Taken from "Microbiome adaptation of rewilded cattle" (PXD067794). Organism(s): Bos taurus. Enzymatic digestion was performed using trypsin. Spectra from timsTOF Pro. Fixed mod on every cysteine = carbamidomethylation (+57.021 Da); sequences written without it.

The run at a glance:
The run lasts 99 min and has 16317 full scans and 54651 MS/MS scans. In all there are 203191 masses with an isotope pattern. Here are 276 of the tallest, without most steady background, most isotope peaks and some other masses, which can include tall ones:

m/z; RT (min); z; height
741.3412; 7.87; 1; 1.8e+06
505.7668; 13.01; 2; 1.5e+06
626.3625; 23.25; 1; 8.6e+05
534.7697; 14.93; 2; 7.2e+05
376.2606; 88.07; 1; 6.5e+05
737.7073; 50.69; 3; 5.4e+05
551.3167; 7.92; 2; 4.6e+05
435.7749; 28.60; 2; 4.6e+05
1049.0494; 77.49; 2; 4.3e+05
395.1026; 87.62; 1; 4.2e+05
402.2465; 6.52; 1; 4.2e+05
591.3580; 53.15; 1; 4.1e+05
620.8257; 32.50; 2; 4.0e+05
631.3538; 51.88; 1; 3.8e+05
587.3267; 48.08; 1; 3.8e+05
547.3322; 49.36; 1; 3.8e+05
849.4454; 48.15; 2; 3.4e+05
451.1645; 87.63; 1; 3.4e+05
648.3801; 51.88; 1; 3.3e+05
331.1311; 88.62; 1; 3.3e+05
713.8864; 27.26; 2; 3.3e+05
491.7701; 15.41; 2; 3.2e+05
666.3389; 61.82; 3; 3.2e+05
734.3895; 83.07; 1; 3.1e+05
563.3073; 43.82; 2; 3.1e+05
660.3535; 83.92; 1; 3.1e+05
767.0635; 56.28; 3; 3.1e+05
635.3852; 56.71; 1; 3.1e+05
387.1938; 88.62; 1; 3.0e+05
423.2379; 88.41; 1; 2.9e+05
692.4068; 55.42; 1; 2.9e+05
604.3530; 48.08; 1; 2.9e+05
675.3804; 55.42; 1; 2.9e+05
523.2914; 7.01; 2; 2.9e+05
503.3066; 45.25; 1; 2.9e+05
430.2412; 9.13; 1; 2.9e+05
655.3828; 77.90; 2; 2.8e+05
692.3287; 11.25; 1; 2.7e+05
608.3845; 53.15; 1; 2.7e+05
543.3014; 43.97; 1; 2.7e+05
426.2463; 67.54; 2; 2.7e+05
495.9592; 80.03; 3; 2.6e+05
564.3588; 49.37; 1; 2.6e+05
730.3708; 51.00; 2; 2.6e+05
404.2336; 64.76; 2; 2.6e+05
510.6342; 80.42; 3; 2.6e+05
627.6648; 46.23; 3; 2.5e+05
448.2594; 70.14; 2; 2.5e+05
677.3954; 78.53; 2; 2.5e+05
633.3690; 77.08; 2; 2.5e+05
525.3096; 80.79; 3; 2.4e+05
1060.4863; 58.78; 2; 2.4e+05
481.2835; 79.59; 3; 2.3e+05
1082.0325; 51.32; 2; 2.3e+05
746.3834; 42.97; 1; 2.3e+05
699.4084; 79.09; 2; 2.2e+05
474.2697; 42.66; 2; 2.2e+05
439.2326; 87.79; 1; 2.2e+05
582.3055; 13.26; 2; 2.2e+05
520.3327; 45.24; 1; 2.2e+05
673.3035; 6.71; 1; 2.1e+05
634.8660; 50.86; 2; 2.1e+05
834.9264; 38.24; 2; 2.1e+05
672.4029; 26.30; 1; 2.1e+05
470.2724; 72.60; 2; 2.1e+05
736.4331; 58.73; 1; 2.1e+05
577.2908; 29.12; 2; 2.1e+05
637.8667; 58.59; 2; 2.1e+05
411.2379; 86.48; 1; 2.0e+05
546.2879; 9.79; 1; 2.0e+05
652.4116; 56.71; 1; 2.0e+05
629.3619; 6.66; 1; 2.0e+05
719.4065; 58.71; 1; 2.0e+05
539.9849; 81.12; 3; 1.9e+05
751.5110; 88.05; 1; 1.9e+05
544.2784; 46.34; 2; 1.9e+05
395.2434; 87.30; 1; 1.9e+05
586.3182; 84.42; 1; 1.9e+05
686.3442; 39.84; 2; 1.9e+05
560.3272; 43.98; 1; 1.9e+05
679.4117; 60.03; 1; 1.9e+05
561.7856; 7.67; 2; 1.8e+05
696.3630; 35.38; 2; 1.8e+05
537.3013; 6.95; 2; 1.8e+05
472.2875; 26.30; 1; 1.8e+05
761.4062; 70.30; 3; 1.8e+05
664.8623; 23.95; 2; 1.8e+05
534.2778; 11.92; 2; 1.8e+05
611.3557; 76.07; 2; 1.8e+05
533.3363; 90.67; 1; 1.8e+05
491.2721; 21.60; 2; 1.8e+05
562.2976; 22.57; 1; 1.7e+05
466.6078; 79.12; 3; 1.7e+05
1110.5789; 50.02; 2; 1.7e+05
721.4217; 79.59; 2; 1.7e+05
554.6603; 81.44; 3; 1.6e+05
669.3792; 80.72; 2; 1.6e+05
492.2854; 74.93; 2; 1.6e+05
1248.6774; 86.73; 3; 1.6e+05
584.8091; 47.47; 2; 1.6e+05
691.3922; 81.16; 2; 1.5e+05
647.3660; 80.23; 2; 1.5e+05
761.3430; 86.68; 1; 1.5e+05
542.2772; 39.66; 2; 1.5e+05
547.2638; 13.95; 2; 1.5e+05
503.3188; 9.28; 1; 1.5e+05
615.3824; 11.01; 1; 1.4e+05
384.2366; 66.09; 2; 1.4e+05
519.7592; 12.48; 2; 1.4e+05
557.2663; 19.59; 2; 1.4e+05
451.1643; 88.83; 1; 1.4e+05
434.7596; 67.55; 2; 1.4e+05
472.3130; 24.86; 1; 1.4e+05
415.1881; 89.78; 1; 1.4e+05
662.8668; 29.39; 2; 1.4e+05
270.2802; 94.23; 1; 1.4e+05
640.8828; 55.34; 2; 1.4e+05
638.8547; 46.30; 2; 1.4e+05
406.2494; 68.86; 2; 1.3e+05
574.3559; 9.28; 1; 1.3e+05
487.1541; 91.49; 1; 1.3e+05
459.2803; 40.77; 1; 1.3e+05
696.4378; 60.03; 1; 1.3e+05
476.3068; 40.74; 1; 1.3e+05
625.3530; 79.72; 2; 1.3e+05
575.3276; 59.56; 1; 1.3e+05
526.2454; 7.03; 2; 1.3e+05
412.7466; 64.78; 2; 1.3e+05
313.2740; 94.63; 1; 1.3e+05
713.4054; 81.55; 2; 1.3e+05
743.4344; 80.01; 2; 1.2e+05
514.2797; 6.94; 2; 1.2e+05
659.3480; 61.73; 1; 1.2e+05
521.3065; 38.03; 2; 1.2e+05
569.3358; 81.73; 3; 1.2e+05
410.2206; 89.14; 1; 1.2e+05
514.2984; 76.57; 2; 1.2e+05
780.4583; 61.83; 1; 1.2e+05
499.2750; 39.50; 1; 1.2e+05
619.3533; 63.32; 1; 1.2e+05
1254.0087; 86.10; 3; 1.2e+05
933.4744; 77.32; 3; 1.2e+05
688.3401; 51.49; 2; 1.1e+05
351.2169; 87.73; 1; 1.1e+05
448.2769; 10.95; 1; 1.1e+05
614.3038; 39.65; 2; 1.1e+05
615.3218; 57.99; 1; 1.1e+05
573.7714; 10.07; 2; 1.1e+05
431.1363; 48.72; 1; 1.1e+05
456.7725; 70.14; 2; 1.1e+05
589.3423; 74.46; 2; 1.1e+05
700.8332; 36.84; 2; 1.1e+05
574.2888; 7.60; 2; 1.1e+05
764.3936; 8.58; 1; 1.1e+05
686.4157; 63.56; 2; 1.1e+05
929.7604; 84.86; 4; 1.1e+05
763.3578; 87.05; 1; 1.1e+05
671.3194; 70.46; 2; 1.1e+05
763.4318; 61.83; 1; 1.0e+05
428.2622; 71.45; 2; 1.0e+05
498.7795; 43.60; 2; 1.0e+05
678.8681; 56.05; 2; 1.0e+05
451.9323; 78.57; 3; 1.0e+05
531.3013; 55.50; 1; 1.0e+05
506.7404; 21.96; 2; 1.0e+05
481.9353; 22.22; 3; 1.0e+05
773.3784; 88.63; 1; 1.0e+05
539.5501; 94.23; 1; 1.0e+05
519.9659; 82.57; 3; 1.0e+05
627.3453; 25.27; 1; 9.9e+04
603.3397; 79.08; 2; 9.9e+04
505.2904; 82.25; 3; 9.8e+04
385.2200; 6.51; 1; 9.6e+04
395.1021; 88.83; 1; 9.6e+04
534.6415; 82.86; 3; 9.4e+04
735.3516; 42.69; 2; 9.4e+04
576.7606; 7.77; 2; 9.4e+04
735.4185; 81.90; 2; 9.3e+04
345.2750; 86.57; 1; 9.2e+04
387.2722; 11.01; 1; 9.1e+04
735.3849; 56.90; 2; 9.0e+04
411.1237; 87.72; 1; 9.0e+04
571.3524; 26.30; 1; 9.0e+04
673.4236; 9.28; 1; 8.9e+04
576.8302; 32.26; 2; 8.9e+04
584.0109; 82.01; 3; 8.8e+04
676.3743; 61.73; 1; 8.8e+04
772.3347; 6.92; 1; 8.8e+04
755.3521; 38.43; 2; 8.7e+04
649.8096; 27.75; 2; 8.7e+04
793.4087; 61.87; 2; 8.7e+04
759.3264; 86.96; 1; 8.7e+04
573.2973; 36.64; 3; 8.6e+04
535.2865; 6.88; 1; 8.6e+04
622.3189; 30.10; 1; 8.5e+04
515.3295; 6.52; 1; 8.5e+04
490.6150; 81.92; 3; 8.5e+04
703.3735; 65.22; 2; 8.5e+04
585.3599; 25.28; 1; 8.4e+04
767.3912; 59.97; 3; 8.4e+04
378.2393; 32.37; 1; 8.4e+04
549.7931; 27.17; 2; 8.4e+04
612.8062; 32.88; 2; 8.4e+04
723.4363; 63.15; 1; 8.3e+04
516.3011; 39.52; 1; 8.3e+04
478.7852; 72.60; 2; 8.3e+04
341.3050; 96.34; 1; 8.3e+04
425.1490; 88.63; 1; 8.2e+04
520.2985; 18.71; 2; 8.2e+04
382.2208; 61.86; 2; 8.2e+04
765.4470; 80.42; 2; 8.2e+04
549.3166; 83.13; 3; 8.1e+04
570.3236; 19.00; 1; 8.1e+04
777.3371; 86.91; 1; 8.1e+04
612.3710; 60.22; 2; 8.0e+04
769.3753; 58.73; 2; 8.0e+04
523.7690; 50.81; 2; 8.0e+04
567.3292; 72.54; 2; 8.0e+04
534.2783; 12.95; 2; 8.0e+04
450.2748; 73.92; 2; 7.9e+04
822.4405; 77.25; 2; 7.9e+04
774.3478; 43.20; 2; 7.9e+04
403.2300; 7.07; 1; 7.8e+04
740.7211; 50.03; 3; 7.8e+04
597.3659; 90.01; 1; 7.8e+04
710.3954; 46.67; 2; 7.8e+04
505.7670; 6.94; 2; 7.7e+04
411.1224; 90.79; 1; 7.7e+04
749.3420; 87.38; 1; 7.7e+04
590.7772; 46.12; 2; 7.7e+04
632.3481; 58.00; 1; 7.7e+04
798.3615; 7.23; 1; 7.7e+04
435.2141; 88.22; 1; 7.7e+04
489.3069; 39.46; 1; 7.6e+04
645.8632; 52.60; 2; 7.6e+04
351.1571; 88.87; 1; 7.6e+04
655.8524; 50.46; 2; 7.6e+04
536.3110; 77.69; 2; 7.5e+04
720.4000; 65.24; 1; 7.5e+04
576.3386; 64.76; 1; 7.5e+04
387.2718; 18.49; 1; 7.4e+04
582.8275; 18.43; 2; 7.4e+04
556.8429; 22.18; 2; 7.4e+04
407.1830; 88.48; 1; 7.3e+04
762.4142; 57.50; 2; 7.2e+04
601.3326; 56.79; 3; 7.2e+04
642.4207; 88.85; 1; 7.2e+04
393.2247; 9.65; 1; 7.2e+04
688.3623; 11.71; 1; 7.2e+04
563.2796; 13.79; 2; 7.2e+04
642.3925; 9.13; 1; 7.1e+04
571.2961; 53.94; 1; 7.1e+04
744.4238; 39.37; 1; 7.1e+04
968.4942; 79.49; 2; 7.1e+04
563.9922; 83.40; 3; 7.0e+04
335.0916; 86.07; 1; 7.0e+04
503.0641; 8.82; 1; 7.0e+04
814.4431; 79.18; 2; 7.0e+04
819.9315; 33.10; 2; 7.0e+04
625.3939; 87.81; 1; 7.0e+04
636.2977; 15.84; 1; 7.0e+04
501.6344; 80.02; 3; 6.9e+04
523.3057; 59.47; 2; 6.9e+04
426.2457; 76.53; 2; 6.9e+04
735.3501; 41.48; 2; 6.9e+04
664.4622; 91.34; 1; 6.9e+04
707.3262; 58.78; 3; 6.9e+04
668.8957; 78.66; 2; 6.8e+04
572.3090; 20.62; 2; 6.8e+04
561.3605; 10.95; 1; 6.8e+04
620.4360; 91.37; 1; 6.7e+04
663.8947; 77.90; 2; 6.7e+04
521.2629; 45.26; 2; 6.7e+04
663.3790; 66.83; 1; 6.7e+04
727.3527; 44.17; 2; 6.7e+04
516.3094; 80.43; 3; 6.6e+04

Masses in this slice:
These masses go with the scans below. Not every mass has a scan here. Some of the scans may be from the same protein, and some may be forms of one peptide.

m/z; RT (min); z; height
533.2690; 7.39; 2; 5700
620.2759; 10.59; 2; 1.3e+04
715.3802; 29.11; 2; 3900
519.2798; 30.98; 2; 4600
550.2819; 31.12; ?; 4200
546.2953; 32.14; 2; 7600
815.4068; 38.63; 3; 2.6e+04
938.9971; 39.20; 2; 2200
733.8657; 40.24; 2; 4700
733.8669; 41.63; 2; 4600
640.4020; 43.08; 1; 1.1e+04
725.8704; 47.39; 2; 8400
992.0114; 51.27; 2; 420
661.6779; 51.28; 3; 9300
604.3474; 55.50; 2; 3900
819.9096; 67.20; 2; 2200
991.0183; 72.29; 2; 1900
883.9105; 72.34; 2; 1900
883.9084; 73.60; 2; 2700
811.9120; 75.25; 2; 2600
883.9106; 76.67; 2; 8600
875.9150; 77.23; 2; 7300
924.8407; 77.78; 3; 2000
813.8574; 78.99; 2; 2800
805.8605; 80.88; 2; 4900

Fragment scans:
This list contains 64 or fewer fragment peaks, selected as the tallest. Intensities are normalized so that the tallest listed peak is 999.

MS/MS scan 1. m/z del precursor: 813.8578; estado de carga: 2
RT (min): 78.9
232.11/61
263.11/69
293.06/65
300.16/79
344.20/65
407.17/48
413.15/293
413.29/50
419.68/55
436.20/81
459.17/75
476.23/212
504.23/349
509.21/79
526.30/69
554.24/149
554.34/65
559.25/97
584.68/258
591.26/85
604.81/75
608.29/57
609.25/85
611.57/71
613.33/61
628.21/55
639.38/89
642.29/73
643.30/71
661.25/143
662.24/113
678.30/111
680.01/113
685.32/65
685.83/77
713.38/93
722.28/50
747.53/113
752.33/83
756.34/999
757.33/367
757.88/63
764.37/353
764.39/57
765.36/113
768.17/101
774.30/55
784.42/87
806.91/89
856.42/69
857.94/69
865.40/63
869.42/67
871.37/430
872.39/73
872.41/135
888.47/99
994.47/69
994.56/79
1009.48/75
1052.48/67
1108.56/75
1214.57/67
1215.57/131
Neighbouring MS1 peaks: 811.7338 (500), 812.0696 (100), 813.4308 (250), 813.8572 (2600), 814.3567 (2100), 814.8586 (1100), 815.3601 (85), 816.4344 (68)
Best hit: APCNW[Dioxidation]PLPFVCSF
Match confidence: 35%
Other possibilities: anything else (confidence 65%)
Peaks accounted for: 344.20 int PFV, 407.17 int FVC, 413.15 y3, 504.23 int PFVC, 554.34 int PLPFV, 591.26 int PFVCS, 661.25 b5, 756.34 y6, 869.42 y7, 871.37 b7, 1214.57 b10

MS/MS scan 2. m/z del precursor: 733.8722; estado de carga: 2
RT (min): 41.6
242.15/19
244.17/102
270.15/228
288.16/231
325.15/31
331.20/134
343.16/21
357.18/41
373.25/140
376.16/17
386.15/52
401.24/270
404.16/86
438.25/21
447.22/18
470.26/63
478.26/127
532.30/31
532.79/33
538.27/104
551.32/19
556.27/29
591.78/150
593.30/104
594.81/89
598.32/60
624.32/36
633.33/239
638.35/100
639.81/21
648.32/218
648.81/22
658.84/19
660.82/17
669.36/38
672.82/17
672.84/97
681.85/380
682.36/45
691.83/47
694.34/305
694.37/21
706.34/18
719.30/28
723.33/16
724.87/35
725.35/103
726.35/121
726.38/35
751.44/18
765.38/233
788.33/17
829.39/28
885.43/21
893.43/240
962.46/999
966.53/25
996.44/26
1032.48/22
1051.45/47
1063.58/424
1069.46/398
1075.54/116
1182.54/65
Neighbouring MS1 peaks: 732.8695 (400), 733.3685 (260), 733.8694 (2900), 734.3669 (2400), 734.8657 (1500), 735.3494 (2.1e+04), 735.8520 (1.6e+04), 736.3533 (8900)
Best hit: NSW[Oxidation]PSQISLQYK
Match confidence: 90%
Other possibilities: none found
Peaks accounted for: 376.16 a3, 386.15 b3-H2O, 404.16 b3, 532.30 y9^2+, 551.32 y4, 633.33 y10^2+, 638.35 y5, 724.87 precursor-H2O^2+, 725.35 precursor-NH3^2+, 751.44 y6, 829.39 b7, 966.53 y8, 1063.58 y9

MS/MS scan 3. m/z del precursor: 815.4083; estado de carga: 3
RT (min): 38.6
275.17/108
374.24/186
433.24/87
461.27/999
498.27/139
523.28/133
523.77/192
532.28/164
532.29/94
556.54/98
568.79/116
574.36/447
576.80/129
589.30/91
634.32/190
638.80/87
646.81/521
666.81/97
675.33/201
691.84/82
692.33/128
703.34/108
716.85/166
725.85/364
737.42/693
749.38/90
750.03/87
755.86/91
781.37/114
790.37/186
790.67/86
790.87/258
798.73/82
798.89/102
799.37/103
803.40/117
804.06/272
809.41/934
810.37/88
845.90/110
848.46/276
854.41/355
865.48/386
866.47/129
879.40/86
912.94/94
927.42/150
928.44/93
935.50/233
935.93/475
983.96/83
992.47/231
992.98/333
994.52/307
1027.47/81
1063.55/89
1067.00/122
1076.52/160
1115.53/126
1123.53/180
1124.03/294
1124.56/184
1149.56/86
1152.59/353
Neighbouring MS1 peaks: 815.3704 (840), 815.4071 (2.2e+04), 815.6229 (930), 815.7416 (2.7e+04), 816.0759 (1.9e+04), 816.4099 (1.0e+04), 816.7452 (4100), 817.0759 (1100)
Best hit: VVLGDHNLSQNDGTEQYISVQK
Match confidence: 99%
Other possibilities: none found
Peaks accounted for: 275.17 y2, 374.24 y3, 433.24 y7^2+, 461.27 y4, 523.28 b10-H2O^2+, 523.77 b10-NH3^2+, 532.28 b10^2+, 574.36 y5, 576.80 y10^2+, 589.30 b11^2+, 634.32 y11^2+, 646.81 b12^2+, 666.81 b13-NH3^2+, 675.33 b13^2+, 716.85 b14-H2O^2+, 725.85 b14^2+, 737.42 y6, 781.37 b15-H2O^2+, 790.37 b15^2+, 790.87 b15^2+ M+1, 809.41 precursor-H2O^3+, 845.90 b16-NH3^2+, 848.46 b8, 854.41 b16^2+, 865.48 y7, 927.42 b17-NH3^2+, 935.50 b9, 935.93 b17^2+, 983.96 b18-NH3^2+, 992.47 b18^2+, 992.98 b18^2+ M+1, 994.52 y8, 1027.47 b19-NH3^2+, 1063.55 b10, 1067.00 y19^2+, 1076.52 b20-H2O^2+, 1123.53 y20^2+, 1124.03 y20^2+ M+1, 1149.56 b21^2+, 1152.59 y10

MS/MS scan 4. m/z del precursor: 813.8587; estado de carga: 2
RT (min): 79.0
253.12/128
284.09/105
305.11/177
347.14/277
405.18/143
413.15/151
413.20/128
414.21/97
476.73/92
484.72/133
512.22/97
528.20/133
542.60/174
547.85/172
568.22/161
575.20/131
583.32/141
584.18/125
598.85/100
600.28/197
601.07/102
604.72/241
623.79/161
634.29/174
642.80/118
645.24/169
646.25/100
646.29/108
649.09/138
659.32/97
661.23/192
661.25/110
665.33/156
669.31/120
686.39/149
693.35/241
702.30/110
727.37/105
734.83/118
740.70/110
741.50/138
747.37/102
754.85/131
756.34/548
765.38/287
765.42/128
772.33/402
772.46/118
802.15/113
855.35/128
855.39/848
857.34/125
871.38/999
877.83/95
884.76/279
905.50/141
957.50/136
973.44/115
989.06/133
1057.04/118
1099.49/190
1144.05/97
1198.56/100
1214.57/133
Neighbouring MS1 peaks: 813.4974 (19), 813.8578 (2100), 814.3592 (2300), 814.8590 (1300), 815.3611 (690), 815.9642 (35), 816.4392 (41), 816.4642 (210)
Best hit: APCNW[Dioxidation]PLPFVCSF
Match confidence: 35%
Other possibilities: anything else (confidence 65%)
Peaks accounted for: 253.12 y2, 413.15 y3, 512.22 y4, 756.34 y6, 871.38 b7, 1214.57 b10

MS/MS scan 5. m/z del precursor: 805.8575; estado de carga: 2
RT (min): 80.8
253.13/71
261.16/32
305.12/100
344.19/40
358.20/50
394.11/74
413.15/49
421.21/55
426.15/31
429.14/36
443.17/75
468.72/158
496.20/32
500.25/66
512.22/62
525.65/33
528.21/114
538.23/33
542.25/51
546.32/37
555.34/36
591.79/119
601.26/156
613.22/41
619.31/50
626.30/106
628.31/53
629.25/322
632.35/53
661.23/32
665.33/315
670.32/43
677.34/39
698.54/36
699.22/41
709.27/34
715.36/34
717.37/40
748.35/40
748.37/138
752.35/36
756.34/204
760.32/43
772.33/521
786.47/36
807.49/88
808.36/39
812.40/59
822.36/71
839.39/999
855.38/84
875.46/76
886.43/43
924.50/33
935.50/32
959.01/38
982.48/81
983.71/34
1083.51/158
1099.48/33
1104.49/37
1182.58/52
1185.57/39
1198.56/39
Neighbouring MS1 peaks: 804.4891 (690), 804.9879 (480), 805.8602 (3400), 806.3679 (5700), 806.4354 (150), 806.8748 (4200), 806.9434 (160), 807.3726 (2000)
Best hit: no reliable match

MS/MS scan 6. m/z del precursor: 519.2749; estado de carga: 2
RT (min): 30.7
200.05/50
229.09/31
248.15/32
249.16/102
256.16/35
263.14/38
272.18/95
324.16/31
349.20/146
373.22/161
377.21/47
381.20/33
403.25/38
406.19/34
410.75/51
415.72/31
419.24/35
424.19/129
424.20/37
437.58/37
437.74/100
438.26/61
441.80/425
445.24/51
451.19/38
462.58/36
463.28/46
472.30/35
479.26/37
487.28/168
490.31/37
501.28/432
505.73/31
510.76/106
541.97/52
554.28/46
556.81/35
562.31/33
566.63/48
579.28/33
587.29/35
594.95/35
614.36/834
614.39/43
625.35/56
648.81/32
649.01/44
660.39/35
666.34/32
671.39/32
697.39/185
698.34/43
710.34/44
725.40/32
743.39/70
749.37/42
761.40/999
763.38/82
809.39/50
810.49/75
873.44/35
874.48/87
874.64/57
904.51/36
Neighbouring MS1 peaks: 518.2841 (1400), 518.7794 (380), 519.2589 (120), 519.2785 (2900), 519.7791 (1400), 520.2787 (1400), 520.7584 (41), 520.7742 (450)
Best hit: YLM[Oxidation]LQTPR
Match confidence: 99%
Other possibilities: none found
Peaks accounted for: 249.16 a2, 272.18 y2, 349.20 y6-CH4SO^2+, 373.22 y3, 381.20 y6^2+, 406.19 b3-H2O, 424.19 b3, 437.74 y7^2+, 487.28 precursor-CH4SO^2+, 501.28 y4, 510.76 precursor-NH3^2+, 614.36 y5, 697.39 y6-CH4SO, 743.39 y6-H2O, 761.40 y6, 810.49 y7-CH4SO, 874.48 y7

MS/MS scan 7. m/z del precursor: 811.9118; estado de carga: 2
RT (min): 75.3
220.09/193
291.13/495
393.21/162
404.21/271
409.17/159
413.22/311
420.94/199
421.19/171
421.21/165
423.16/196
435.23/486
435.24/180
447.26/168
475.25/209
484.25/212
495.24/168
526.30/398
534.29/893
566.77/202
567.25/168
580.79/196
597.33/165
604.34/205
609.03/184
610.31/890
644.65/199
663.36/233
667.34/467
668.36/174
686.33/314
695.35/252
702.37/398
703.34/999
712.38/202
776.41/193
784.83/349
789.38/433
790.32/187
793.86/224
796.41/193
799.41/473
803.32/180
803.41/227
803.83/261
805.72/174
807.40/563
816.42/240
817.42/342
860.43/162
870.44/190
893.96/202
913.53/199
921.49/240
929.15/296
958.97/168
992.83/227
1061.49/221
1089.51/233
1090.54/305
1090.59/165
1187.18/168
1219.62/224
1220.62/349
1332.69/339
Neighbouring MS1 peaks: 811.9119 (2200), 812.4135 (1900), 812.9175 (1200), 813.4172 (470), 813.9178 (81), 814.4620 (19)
Best hit: VSAYISWINNAIASN
Match confidence: 99%
Other possibilities: none found
Peaks accounted for: 220.09 y2, 291.13 y3, 393.21 a4, 404.21 y4, 413.22 int INNA, 421.21 b4, 435.23 int SAYI, 475.25 y5, 534.29 b5, 703.34 y7, 789.38 b7-H2O, 799.41 y8-NH3, 803.41 precursor-NH3^2+, 807.40 b7, 816.42 y8, 1089.51 y10, 1219.62 b11, 1332.69 b12

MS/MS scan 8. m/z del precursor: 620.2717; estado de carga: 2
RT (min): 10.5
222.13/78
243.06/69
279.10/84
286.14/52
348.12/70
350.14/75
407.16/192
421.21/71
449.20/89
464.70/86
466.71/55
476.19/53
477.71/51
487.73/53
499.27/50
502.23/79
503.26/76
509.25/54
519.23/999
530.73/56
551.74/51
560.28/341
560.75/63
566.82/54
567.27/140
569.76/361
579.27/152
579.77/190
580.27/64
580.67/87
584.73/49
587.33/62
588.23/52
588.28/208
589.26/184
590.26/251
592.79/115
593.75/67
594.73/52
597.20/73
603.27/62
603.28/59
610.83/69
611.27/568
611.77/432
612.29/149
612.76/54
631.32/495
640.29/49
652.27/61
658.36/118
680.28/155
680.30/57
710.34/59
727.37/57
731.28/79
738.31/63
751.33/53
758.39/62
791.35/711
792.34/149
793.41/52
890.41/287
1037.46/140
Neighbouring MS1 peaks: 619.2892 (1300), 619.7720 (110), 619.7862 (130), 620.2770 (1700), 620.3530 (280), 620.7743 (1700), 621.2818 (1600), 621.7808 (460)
Best hit: TTM[Oxidation]VCAGGDGVR
Match confidence: 90%
Other possibilities: none found
Peaks accounted for: 286.14 b3-CH4SO, 350.14 b3, 449.20 b4, 503.26 y5, 519.23 y10^2+, 560.28 y6, 560.75 y11-H2O^2+, 569.76 y11^2+, 588.28 precursor-CH4SO^2+, 611.27 precursor-H2O^2+, 611.77 precursor-NH3^2+, 631.32 y7, 680.28 b6, 791.35 y8, 890.41 y9, 1037.46 y10

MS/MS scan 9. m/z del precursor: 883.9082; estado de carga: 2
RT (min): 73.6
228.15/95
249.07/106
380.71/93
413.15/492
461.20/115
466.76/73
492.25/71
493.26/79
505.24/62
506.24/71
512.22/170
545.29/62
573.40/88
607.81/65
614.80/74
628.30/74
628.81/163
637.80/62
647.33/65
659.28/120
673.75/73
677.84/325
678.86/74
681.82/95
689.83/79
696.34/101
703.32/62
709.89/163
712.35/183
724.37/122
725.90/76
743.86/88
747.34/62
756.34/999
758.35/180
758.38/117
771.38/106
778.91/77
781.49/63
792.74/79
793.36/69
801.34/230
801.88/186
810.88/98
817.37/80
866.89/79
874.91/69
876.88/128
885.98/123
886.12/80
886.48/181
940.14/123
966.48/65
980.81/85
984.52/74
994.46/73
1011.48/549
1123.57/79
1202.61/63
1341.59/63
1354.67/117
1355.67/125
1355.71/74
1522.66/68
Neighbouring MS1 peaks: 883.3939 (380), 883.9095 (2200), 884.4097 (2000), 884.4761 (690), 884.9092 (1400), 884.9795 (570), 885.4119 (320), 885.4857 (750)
Best hit: RAPCNW[Oxidation]PLPFVCSF
Match confidence: 30%
Other possibilities: RAP[Oxidation]CNWPLPFVCSF (confidence 10%); anything else (confidence 60%)
Peaks accounted for, taking the likeliest candidate: 228.15 b2, 413.15 y3, 506.24 b8^2+, 512.22 y4, 628.30 b10^2+, 659.28 y5, 677.84 b11^2+, 756.34 y6, 801.34 b6, 874.91 precursor-H2O^2+, 966.48 y8, 994.46 b8-NH3, 1011.48 b8, 1354.67 b11, 1355.67 b11 M+1, 1522.66 y12-NH3

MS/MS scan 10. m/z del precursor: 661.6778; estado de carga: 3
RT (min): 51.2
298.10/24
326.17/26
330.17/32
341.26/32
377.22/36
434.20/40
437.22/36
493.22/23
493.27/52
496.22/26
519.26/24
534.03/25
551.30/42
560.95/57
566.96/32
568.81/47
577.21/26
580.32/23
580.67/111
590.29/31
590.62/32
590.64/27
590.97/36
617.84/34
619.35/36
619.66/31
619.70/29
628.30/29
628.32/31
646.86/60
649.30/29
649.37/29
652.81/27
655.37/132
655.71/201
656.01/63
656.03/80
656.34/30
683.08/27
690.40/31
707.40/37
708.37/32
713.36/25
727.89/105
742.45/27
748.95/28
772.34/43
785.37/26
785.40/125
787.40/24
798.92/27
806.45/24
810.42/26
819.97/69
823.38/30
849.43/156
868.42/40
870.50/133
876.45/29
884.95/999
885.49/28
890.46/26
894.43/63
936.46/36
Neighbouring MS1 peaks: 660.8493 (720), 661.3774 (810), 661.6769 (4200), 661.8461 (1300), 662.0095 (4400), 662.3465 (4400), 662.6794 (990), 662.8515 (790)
Best hit: TIAQDYGVLKADEGISFR
Match confidence: 90%
Other possibilities: none found
Peaks accounted for: 617.84 y11^2+, 656.01 precursor-NH3^3+, 708.37 y6, 727.89 y13^2+, 785.40 y14^2+, 849.43 y15^2+, 884.95 y16^2+, 894.43 y8

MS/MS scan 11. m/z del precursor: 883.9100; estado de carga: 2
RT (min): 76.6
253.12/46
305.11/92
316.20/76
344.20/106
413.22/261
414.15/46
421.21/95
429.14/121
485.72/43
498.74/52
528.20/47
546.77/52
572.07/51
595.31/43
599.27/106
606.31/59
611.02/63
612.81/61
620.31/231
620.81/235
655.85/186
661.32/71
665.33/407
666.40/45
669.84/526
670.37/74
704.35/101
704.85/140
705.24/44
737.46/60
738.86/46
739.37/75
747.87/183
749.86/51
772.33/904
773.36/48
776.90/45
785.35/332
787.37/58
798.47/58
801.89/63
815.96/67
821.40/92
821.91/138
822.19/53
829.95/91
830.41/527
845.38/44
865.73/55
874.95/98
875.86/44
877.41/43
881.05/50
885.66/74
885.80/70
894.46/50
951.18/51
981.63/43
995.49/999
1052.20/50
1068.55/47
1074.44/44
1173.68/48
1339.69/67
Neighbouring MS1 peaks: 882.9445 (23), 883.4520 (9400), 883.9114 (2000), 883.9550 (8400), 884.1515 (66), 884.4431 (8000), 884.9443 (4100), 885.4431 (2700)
Best hit: no confident match

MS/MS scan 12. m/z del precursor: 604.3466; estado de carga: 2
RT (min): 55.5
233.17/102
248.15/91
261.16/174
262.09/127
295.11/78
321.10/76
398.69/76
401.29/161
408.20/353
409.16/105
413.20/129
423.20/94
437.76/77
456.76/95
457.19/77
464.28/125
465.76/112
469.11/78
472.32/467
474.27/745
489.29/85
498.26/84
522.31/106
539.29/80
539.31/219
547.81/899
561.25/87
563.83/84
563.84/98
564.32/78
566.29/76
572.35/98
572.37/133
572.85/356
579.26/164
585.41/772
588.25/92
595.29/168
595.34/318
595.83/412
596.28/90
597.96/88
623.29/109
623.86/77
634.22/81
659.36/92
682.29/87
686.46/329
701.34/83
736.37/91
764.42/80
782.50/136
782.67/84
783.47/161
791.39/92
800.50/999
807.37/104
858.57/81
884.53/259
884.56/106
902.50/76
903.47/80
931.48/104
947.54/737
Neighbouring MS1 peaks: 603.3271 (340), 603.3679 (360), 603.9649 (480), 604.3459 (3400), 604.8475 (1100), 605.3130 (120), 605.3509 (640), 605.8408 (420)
Best hit: LFM[Oxidation]NTIAILR
Match confidence: 99%
Other possibilities: none found
Peaks accounted for: 261.16 b2, 295.11 int FM[Oxidation], 401.29 y3, 408.20 b3, 409.16 int FM[Oxidation]N, 465.76 y8-NH3^2+, 472.32 y4, 474.27 y8^2+, 539.29 y9-NH3^2+, 547.81 y9^2+, 572.35 precursor-CH4SO^2+, 585.41 y5, 595.29 a5, 595.34 precursor-H2O^2+, 595.83 precursor-NH3^2+, 623.29 b5, 686.46 y6, 736.37 b6, 782.50 y7-H2O, 783.47 y7-NH3, 800.50 y7, 903.47 b8-NH3, 947.54 y8

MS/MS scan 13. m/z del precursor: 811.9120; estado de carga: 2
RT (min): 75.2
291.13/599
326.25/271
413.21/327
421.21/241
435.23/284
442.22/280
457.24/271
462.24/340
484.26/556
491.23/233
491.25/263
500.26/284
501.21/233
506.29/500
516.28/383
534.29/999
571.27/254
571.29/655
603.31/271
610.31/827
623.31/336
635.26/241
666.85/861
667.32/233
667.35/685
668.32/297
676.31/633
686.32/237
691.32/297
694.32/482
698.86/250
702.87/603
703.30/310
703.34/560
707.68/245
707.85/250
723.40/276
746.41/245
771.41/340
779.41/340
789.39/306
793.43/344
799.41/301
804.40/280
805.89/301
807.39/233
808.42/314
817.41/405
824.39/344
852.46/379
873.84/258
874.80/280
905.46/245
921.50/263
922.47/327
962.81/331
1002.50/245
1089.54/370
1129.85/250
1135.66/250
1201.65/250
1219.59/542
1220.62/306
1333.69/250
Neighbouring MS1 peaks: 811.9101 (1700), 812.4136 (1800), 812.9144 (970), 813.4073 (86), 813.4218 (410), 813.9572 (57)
The same precursor as scan 7 and at about the same time. Recurring here: that scan's b4, b5, b7, b11, y3 and y7.
Best hit: VSAYISWINNAIASN
Match confidence: 99%
Other possibilities: none found
Peaks accounted for: 291.13 y3, 421.21 b4, 435.23 int SAYI, 457.24 y5-H2O, 516.28 b5-H2O, 534.29 b5, 571.29 y6-H2O, 603.31 b6-H2O, 686.32 y7-NH3, 703.34 y7, 779.41 a7, 789.39 b7-H2O, 799.41 y8-NH3, 807.39 b7, 1002.50 y9, 1089.54 y10, 1219.59 b11

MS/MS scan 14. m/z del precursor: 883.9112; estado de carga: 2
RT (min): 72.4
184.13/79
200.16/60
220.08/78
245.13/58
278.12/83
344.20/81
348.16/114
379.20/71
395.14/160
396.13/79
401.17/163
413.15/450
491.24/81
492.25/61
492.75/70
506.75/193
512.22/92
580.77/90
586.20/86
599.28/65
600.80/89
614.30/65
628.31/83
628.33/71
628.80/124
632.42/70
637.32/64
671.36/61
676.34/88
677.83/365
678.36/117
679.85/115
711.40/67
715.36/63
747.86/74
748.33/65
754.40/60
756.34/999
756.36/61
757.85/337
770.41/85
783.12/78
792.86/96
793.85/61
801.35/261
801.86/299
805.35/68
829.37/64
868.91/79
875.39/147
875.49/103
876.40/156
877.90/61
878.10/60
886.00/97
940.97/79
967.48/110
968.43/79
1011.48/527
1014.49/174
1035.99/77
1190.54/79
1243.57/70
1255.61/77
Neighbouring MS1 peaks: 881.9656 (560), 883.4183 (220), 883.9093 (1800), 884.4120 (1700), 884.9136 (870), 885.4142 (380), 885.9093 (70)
Best hit: RAPCNW[Oxidation]PLPFVCSF
Match confidence: 35%
Other possibilities: anything else (confidence 65%)
Peaks accounted for: 245.13 int PF, 344.20 int PFV, 395.14 y3-H2O, 413.15 y3, 512.22 y4, 599.28 b5, 628.31 b10^2+, 677.83 b11^2+, 756.34 y6, 757.85 b12^2+, 792.86 b13-NH3^2+, 801.35 b6, 875.39 precursor-NH3^2+, 1011.48 b8, 1255.61 b10

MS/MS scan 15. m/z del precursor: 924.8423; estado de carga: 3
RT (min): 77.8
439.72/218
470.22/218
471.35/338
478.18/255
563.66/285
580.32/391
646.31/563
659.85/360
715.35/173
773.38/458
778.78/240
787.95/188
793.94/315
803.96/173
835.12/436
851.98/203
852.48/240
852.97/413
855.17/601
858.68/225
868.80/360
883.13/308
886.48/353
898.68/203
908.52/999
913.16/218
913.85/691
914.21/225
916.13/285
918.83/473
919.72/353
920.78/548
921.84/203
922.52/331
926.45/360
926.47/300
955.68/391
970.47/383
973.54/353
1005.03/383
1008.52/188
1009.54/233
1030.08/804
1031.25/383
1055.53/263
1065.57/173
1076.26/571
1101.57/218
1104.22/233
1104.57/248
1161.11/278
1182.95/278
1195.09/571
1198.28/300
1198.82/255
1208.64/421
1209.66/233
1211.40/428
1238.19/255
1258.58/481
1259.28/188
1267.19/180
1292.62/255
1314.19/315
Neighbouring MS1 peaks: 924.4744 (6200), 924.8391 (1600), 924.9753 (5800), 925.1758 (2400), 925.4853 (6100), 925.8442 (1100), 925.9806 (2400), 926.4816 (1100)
Best hit: unknown

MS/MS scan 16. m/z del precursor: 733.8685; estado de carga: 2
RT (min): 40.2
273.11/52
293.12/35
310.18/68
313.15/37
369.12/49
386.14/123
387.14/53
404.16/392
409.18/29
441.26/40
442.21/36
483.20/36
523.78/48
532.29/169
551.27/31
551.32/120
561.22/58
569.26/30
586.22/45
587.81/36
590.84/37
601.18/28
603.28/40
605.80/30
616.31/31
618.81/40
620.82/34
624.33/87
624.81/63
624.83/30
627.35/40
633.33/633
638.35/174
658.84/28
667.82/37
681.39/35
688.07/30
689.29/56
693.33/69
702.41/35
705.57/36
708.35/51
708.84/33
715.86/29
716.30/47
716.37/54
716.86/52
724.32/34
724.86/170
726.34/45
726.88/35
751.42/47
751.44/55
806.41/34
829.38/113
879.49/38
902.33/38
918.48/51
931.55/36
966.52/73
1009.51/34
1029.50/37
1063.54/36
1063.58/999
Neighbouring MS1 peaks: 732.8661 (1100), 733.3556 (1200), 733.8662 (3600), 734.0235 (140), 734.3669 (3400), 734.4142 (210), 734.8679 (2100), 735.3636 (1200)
The same precursor as scan 2. Recurring here: scan 2's b7, y4, y5, y6, y8, y9, y9^2+ and y10^2+.
Best hit: NSW[Oxidation]PSQISLQYK
Match confidence: 75%
Other possibilities: anything else (confidence 25%)
Peaks accounted for: 310.18 y2, 386.14 b3-H2O, 387.14 b3-NH3, 404.16 b3, 483.20 b4-H2O, 523.78 y9-NH3^2+, 532.29 y9^2+, 551.32 y4, 624.33 y10-H2O^2+, 624.81 y10-NH3^2+, 633.33 y10^2+, 638.35 y5, 716.30 b6, 724.86 precursor-H2O^2+, 751.44 y6, 829.38 b7, 879.49 y7, 966.52 y8, 1029.50 b9, 1063.58 y9

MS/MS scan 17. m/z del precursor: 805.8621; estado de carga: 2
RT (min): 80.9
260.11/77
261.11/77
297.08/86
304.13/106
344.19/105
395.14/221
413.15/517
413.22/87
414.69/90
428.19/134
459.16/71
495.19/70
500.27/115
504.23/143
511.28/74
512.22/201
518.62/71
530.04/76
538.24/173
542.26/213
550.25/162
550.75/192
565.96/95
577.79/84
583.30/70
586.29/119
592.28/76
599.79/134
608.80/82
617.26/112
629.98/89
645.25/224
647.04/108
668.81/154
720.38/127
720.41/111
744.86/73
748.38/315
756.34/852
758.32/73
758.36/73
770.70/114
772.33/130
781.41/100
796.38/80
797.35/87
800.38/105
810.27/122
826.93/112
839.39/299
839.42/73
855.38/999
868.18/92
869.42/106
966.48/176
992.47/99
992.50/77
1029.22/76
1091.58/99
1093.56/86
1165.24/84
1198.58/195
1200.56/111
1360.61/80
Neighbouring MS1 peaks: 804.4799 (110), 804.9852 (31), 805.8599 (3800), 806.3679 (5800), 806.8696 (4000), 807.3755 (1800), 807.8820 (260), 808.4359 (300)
Best hit: AP[Oxidation]CNWPLPFVCSF
Match confidence: 55%
Other possibilities: APCNW[Oxidation]PLPFVCSF (confidence 15%); anything else (confidence 30%)
Peaks accounted for, taking the likeliest candidate: 344.19 int PFV, 395.14 y3-H2O, 413.15 y3, 459.16 b4, 504.23 int PFVC, 512.22 y4, 645.25 b5, 756.34 y6, 797.35 precursor-NH3^2+, 855.38 b7, 869.42 y7, 966.48 y8, 1198.58 b10

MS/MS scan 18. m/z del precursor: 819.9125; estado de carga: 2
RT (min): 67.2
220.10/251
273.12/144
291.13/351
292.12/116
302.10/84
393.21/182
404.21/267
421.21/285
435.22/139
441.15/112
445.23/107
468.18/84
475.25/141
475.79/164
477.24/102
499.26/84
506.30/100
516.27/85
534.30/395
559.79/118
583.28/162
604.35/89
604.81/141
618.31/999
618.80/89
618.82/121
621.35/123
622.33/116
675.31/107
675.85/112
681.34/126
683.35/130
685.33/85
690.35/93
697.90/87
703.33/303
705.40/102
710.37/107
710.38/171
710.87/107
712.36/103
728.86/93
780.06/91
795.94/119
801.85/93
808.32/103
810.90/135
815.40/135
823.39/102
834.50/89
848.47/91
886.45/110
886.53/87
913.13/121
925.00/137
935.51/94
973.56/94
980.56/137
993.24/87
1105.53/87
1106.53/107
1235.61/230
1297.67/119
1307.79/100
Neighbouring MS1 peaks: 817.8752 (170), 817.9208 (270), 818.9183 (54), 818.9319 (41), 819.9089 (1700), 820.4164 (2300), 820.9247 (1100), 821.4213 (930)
Relative to scan 13, the neutral mass is about 16.00 Da heavier. Recurring here: that scan's b4, y3 and y7. Moved by the same mass: that scan's b7 to 823.39, b11 to 1235.61, y10 to 1105.53.
Best hit: VSAYISW[Oxidation]INNAIASN
Match confidence: 70%
Other possibilities: anything else (confidence 30%)
Peaks accounted for: 220.10 y2, 273.12 y3-H2O, 291.13 y3, 393.21 a4, 404.21 y4, 421.21 b4, 435.22 int SAYI, 475.25 y5, 506.30 a5, 516.27 b5-H2O, 534.30 b5, 685.33 y7-H2O, 703.33 y7, 810.90 precursor-H2O^2+, 823.39 b7, 1105.53 y10, 1106.53 y10 M+1, 1235.61 b11

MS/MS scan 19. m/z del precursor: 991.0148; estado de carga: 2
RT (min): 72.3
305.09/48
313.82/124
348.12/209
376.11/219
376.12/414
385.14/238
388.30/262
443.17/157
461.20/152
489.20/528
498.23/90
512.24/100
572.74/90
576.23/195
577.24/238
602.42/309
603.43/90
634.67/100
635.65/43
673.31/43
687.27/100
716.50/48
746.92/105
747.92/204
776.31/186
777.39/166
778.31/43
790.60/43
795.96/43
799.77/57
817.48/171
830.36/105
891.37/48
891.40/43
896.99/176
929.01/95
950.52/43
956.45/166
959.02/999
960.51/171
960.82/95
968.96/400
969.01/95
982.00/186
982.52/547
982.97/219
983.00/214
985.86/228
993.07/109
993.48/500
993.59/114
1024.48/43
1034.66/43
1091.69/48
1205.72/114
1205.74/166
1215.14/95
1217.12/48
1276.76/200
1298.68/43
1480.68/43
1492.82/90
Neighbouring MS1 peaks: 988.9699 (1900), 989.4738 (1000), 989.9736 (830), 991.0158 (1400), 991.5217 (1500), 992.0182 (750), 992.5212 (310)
Best hit: [Acetyl]-M[Oxidation]DALSEANGTFALTLLKK
Match confidence: 99%
Other possibilities: none found
Peaks accounted for: 305.09 b2, 348.12 a3, 376.12 b3, 489.20 b4, 576.23 b5, 602.42 y5, 687.27 b6-H2O, 746.92 y14^2+, 776.31 b7, 959.02 precursor-CH4SO^2+, 982.00 precursor-H2O^2+, 982.52 precursor-NH3^2+, 1034.66 y9, 1091.69 y10, 1205.72 y11, 1276.76 y12, 1480.68 b14, 1492.82 y14

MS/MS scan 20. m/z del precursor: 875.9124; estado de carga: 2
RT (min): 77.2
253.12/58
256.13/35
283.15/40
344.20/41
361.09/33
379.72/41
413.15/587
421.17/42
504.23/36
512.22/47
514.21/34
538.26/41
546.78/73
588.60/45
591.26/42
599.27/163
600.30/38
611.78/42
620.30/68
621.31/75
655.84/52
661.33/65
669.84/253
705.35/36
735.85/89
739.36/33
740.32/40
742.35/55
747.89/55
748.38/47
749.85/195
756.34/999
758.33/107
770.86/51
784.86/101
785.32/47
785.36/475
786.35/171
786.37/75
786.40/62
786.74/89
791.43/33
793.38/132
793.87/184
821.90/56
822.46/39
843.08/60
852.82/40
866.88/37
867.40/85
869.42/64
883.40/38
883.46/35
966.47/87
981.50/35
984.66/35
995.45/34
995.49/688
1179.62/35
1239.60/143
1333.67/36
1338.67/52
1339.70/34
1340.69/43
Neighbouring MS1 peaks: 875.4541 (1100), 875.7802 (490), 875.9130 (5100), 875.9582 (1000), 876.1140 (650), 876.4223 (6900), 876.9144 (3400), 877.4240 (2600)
Best hit: RAPCNWPLPFVCSF
Match confidence: 99%
Other possibilities: none found
Peaks accounted for: 253.12 y2, 413.15 y3, 504.23 int PFVC, 512.22 y4, 538.26 b9-NH3^2+, 546.78 b9^2+, 599.27 b5, 611.78 b10-NH3^2+, 620.30 b10^2+, 661.33 b11-NH3^2+, 669.84 b11^2+, 749.85 b12^2+, 756.34 y6, 784.86 b13-NH3^2+, 785.36 b6, 793.38 b13^2+, 793.87 b13^2+ M+1, 867.40 precursor-NH3^2+, 869.42 y7, 966.47 y8, 995.49 b8, 1239.60 b10, 1338.67 b11

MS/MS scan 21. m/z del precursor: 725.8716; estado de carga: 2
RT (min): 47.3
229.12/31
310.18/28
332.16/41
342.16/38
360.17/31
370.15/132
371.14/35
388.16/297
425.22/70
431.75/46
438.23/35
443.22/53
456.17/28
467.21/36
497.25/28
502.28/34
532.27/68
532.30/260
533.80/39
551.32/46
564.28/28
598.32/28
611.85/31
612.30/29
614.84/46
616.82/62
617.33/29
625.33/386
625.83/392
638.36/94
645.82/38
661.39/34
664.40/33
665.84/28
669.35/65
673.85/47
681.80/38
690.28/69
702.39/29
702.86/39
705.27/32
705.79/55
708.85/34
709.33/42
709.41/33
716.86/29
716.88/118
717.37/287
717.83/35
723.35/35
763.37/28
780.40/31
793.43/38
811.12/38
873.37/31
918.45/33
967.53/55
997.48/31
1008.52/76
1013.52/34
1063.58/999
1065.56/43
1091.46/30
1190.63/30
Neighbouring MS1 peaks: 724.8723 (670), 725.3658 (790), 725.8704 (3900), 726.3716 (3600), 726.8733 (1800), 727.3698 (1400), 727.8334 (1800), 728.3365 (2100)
Against scan 2, this peptide measures about 16.00 Da lighter. Recurring here: that scan's y4, y5, y9 and y9^2+. Moved by the same mass, divided by the ion's charge: scan 2's b3 to 388.16, y10^2+ to 625.33.
Best hit: NSWPSQISLQYK
Match confidence: 98%
Other possibilities: none found
Peaks accounted for: 310.18 y2, 360.17 a3, 370.15 b3-H2O, 371.14 b3-NH3, 388.16 b3, 438.23 y3, 467.21 b4-H2O, 532.30 y9^2+, 551.32 y4, 616.82 y10-NH3^2+, 625.33 y10^2+, 625.83 y10^2+ M+1, 638.36 y5, 716.86 precursor-H2O^2+, 717.37 precursor-NH3^2+, 1013.52 b9, 1063.58 y9

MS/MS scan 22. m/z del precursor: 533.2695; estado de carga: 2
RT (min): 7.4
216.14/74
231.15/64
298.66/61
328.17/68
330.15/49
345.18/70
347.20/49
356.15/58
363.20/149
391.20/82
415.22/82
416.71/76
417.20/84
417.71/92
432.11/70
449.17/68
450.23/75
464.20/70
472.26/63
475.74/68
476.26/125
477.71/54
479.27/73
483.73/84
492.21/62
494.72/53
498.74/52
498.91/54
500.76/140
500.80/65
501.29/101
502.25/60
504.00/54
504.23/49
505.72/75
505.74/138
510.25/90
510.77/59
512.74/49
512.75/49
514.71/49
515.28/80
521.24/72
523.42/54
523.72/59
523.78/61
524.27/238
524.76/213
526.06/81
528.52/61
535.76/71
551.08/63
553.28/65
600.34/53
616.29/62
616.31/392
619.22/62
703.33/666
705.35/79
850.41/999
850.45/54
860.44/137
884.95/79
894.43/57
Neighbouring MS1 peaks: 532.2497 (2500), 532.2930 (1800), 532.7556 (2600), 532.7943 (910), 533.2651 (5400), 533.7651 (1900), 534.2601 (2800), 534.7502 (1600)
Best hit: SKFSPENTR
Match confidence: 35%
Other possibilities: anything else (confidence 65%)
Peaks accounted for: 363.20 b3, 416.71 y7-H2O^2+, 450.23 b4, 524.27 precursor-H2O^2+, 524.76 precursor-NH3^2+, 616.31 y5, 703.33 y6, 850.41 y7

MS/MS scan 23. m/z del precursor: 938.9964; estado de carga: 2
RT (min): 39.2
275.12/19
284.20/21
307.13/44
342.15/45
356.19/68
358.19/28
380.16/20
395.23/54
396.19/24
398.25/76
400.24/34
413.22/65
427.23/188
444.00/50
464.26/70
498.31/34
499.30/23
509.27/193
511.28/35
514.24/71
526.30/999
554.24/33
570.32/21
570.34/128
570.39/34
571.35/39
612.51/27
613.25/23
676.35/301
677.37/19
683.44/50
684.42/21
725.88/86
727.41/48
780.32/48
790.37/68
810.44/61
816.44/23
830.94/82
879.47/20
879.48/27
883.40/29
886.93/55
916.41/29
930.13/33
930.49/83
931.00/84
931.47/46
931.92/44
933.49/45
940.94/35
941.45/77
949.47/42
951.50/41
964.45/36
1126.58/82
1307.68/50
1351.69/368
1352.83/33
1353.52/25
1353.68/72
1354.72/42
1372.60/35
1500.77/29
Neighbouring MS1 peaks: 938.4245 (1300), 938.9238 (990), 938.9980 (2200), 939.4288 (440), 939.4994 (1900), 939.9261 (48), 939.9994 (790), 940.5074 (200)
Best hit: LNQAVPGAQAEDLPVQAR
Match confidence: 90%
Other possibilities: none found
Peaks accounted for: 356.19 b3, 427.23 b4, 498.31 a5, 509.27 b5-NH3, 526.30 b5, 570.34 y5, 676.35 y13^2+, 725.88 y14^2+, 816.44 y16-H2O^2+, 879.47 b9, 930.49 precursor-NH3^2+, 933.49 b10-NH3, 1126.58 y10, 1307.68 b13, 1351.69 y13

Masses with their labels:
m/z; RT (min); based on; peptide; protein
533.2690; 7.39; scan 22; SKFSPENTR (only a guess); SERPINC1, if the peptide is right
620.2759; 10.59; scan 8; TTM[Oxidation]VCAGGDGVR; CELA1
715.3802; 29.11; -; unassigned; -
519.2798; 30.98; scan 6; YLM[Oxidation]LQTPR; MGC140461 protein (A4IF76)
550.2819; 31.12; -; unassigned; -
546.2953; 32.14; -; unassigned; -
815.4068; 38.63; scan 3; VVLGDHNLSQNDGTEQYISVQK; CELA1
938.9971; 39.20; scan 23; LNQAVPGAQAEDLPVQAR; PLB1
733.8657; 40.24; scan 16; NSW[Oxidation]PSQISLQYK (uncertain); CELA1, if the peptide is right
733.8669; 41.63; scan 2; NSW[Oxidation]PSQISLQYK; CELA1
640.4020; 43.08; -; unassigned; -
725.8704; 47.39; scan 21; NSWPSQISLQYK; CELA1
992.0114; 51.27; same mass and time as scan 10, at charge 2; TIAQDYGVLKADEGISFR; PRDX1
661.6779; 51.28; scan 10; TIAQDYGVLKADEGISFR; PRDX1
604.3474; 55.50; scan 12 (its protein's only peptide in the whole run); LFM[Oxidation]NTIAILR; Ubiquitin D (A0AAA9S5I2) (rests on one peptide)
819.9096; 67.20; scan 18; VSAYISW[Oxidation]INNAIASN (uncertain); CELA1, if the peptide is right
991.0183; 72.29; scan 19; [Acetyl]-M[Oxidation]DALSEANGTFALTLLKK; SERPINB6
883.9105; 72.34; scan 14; RAPCNW[Oxidation]PLPFVCSF (only a guess); MGC140461 protein (A4IF76), if the peptide is right
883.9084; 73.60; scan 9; RAPCNW[Oxidation]PLPFVCSF (only a guess); MGC140461 protein (A4IF76), if the peptide is right
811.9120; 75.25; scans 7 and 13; VSAYISWINNAIASN; CELA1
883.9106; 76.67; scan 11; unassigned; -
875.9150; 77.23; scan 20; RAPCNWPLPFVCSF; MGC140461 protein (A4IF76)
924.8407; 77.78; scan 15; unassigned; -
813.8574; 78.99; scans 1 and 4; APCNW[Dioxidation]PLPFVCSF (only a guess); MGC140461 protein (A4IF76), if the peptide is right
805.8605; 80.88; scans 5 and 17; AP[Oxidation]CNWPLPFVCSF (uncertain); MGC140461 protein (A4IF76), if the peptide is right

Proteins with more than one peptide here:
- Scans 2, 3, 7, 8, 13 and 21: 4 peptides of Chymotrypsin-like elastase family member 1 (CELA1, Q28153). These scans cover residues 36-47, 81-102, 196-207 and 252-266 of its 266 residues. Scans 16 and 18 may belong here too.
- Scans 6 and 20: 2 peptides of MGC140461 protein (MGC140461, A4IF76). These scans cover residues 105-112 and 205-218 of its 218 residues. Scans 1, 4, 9, 14 and 17 may belong here too.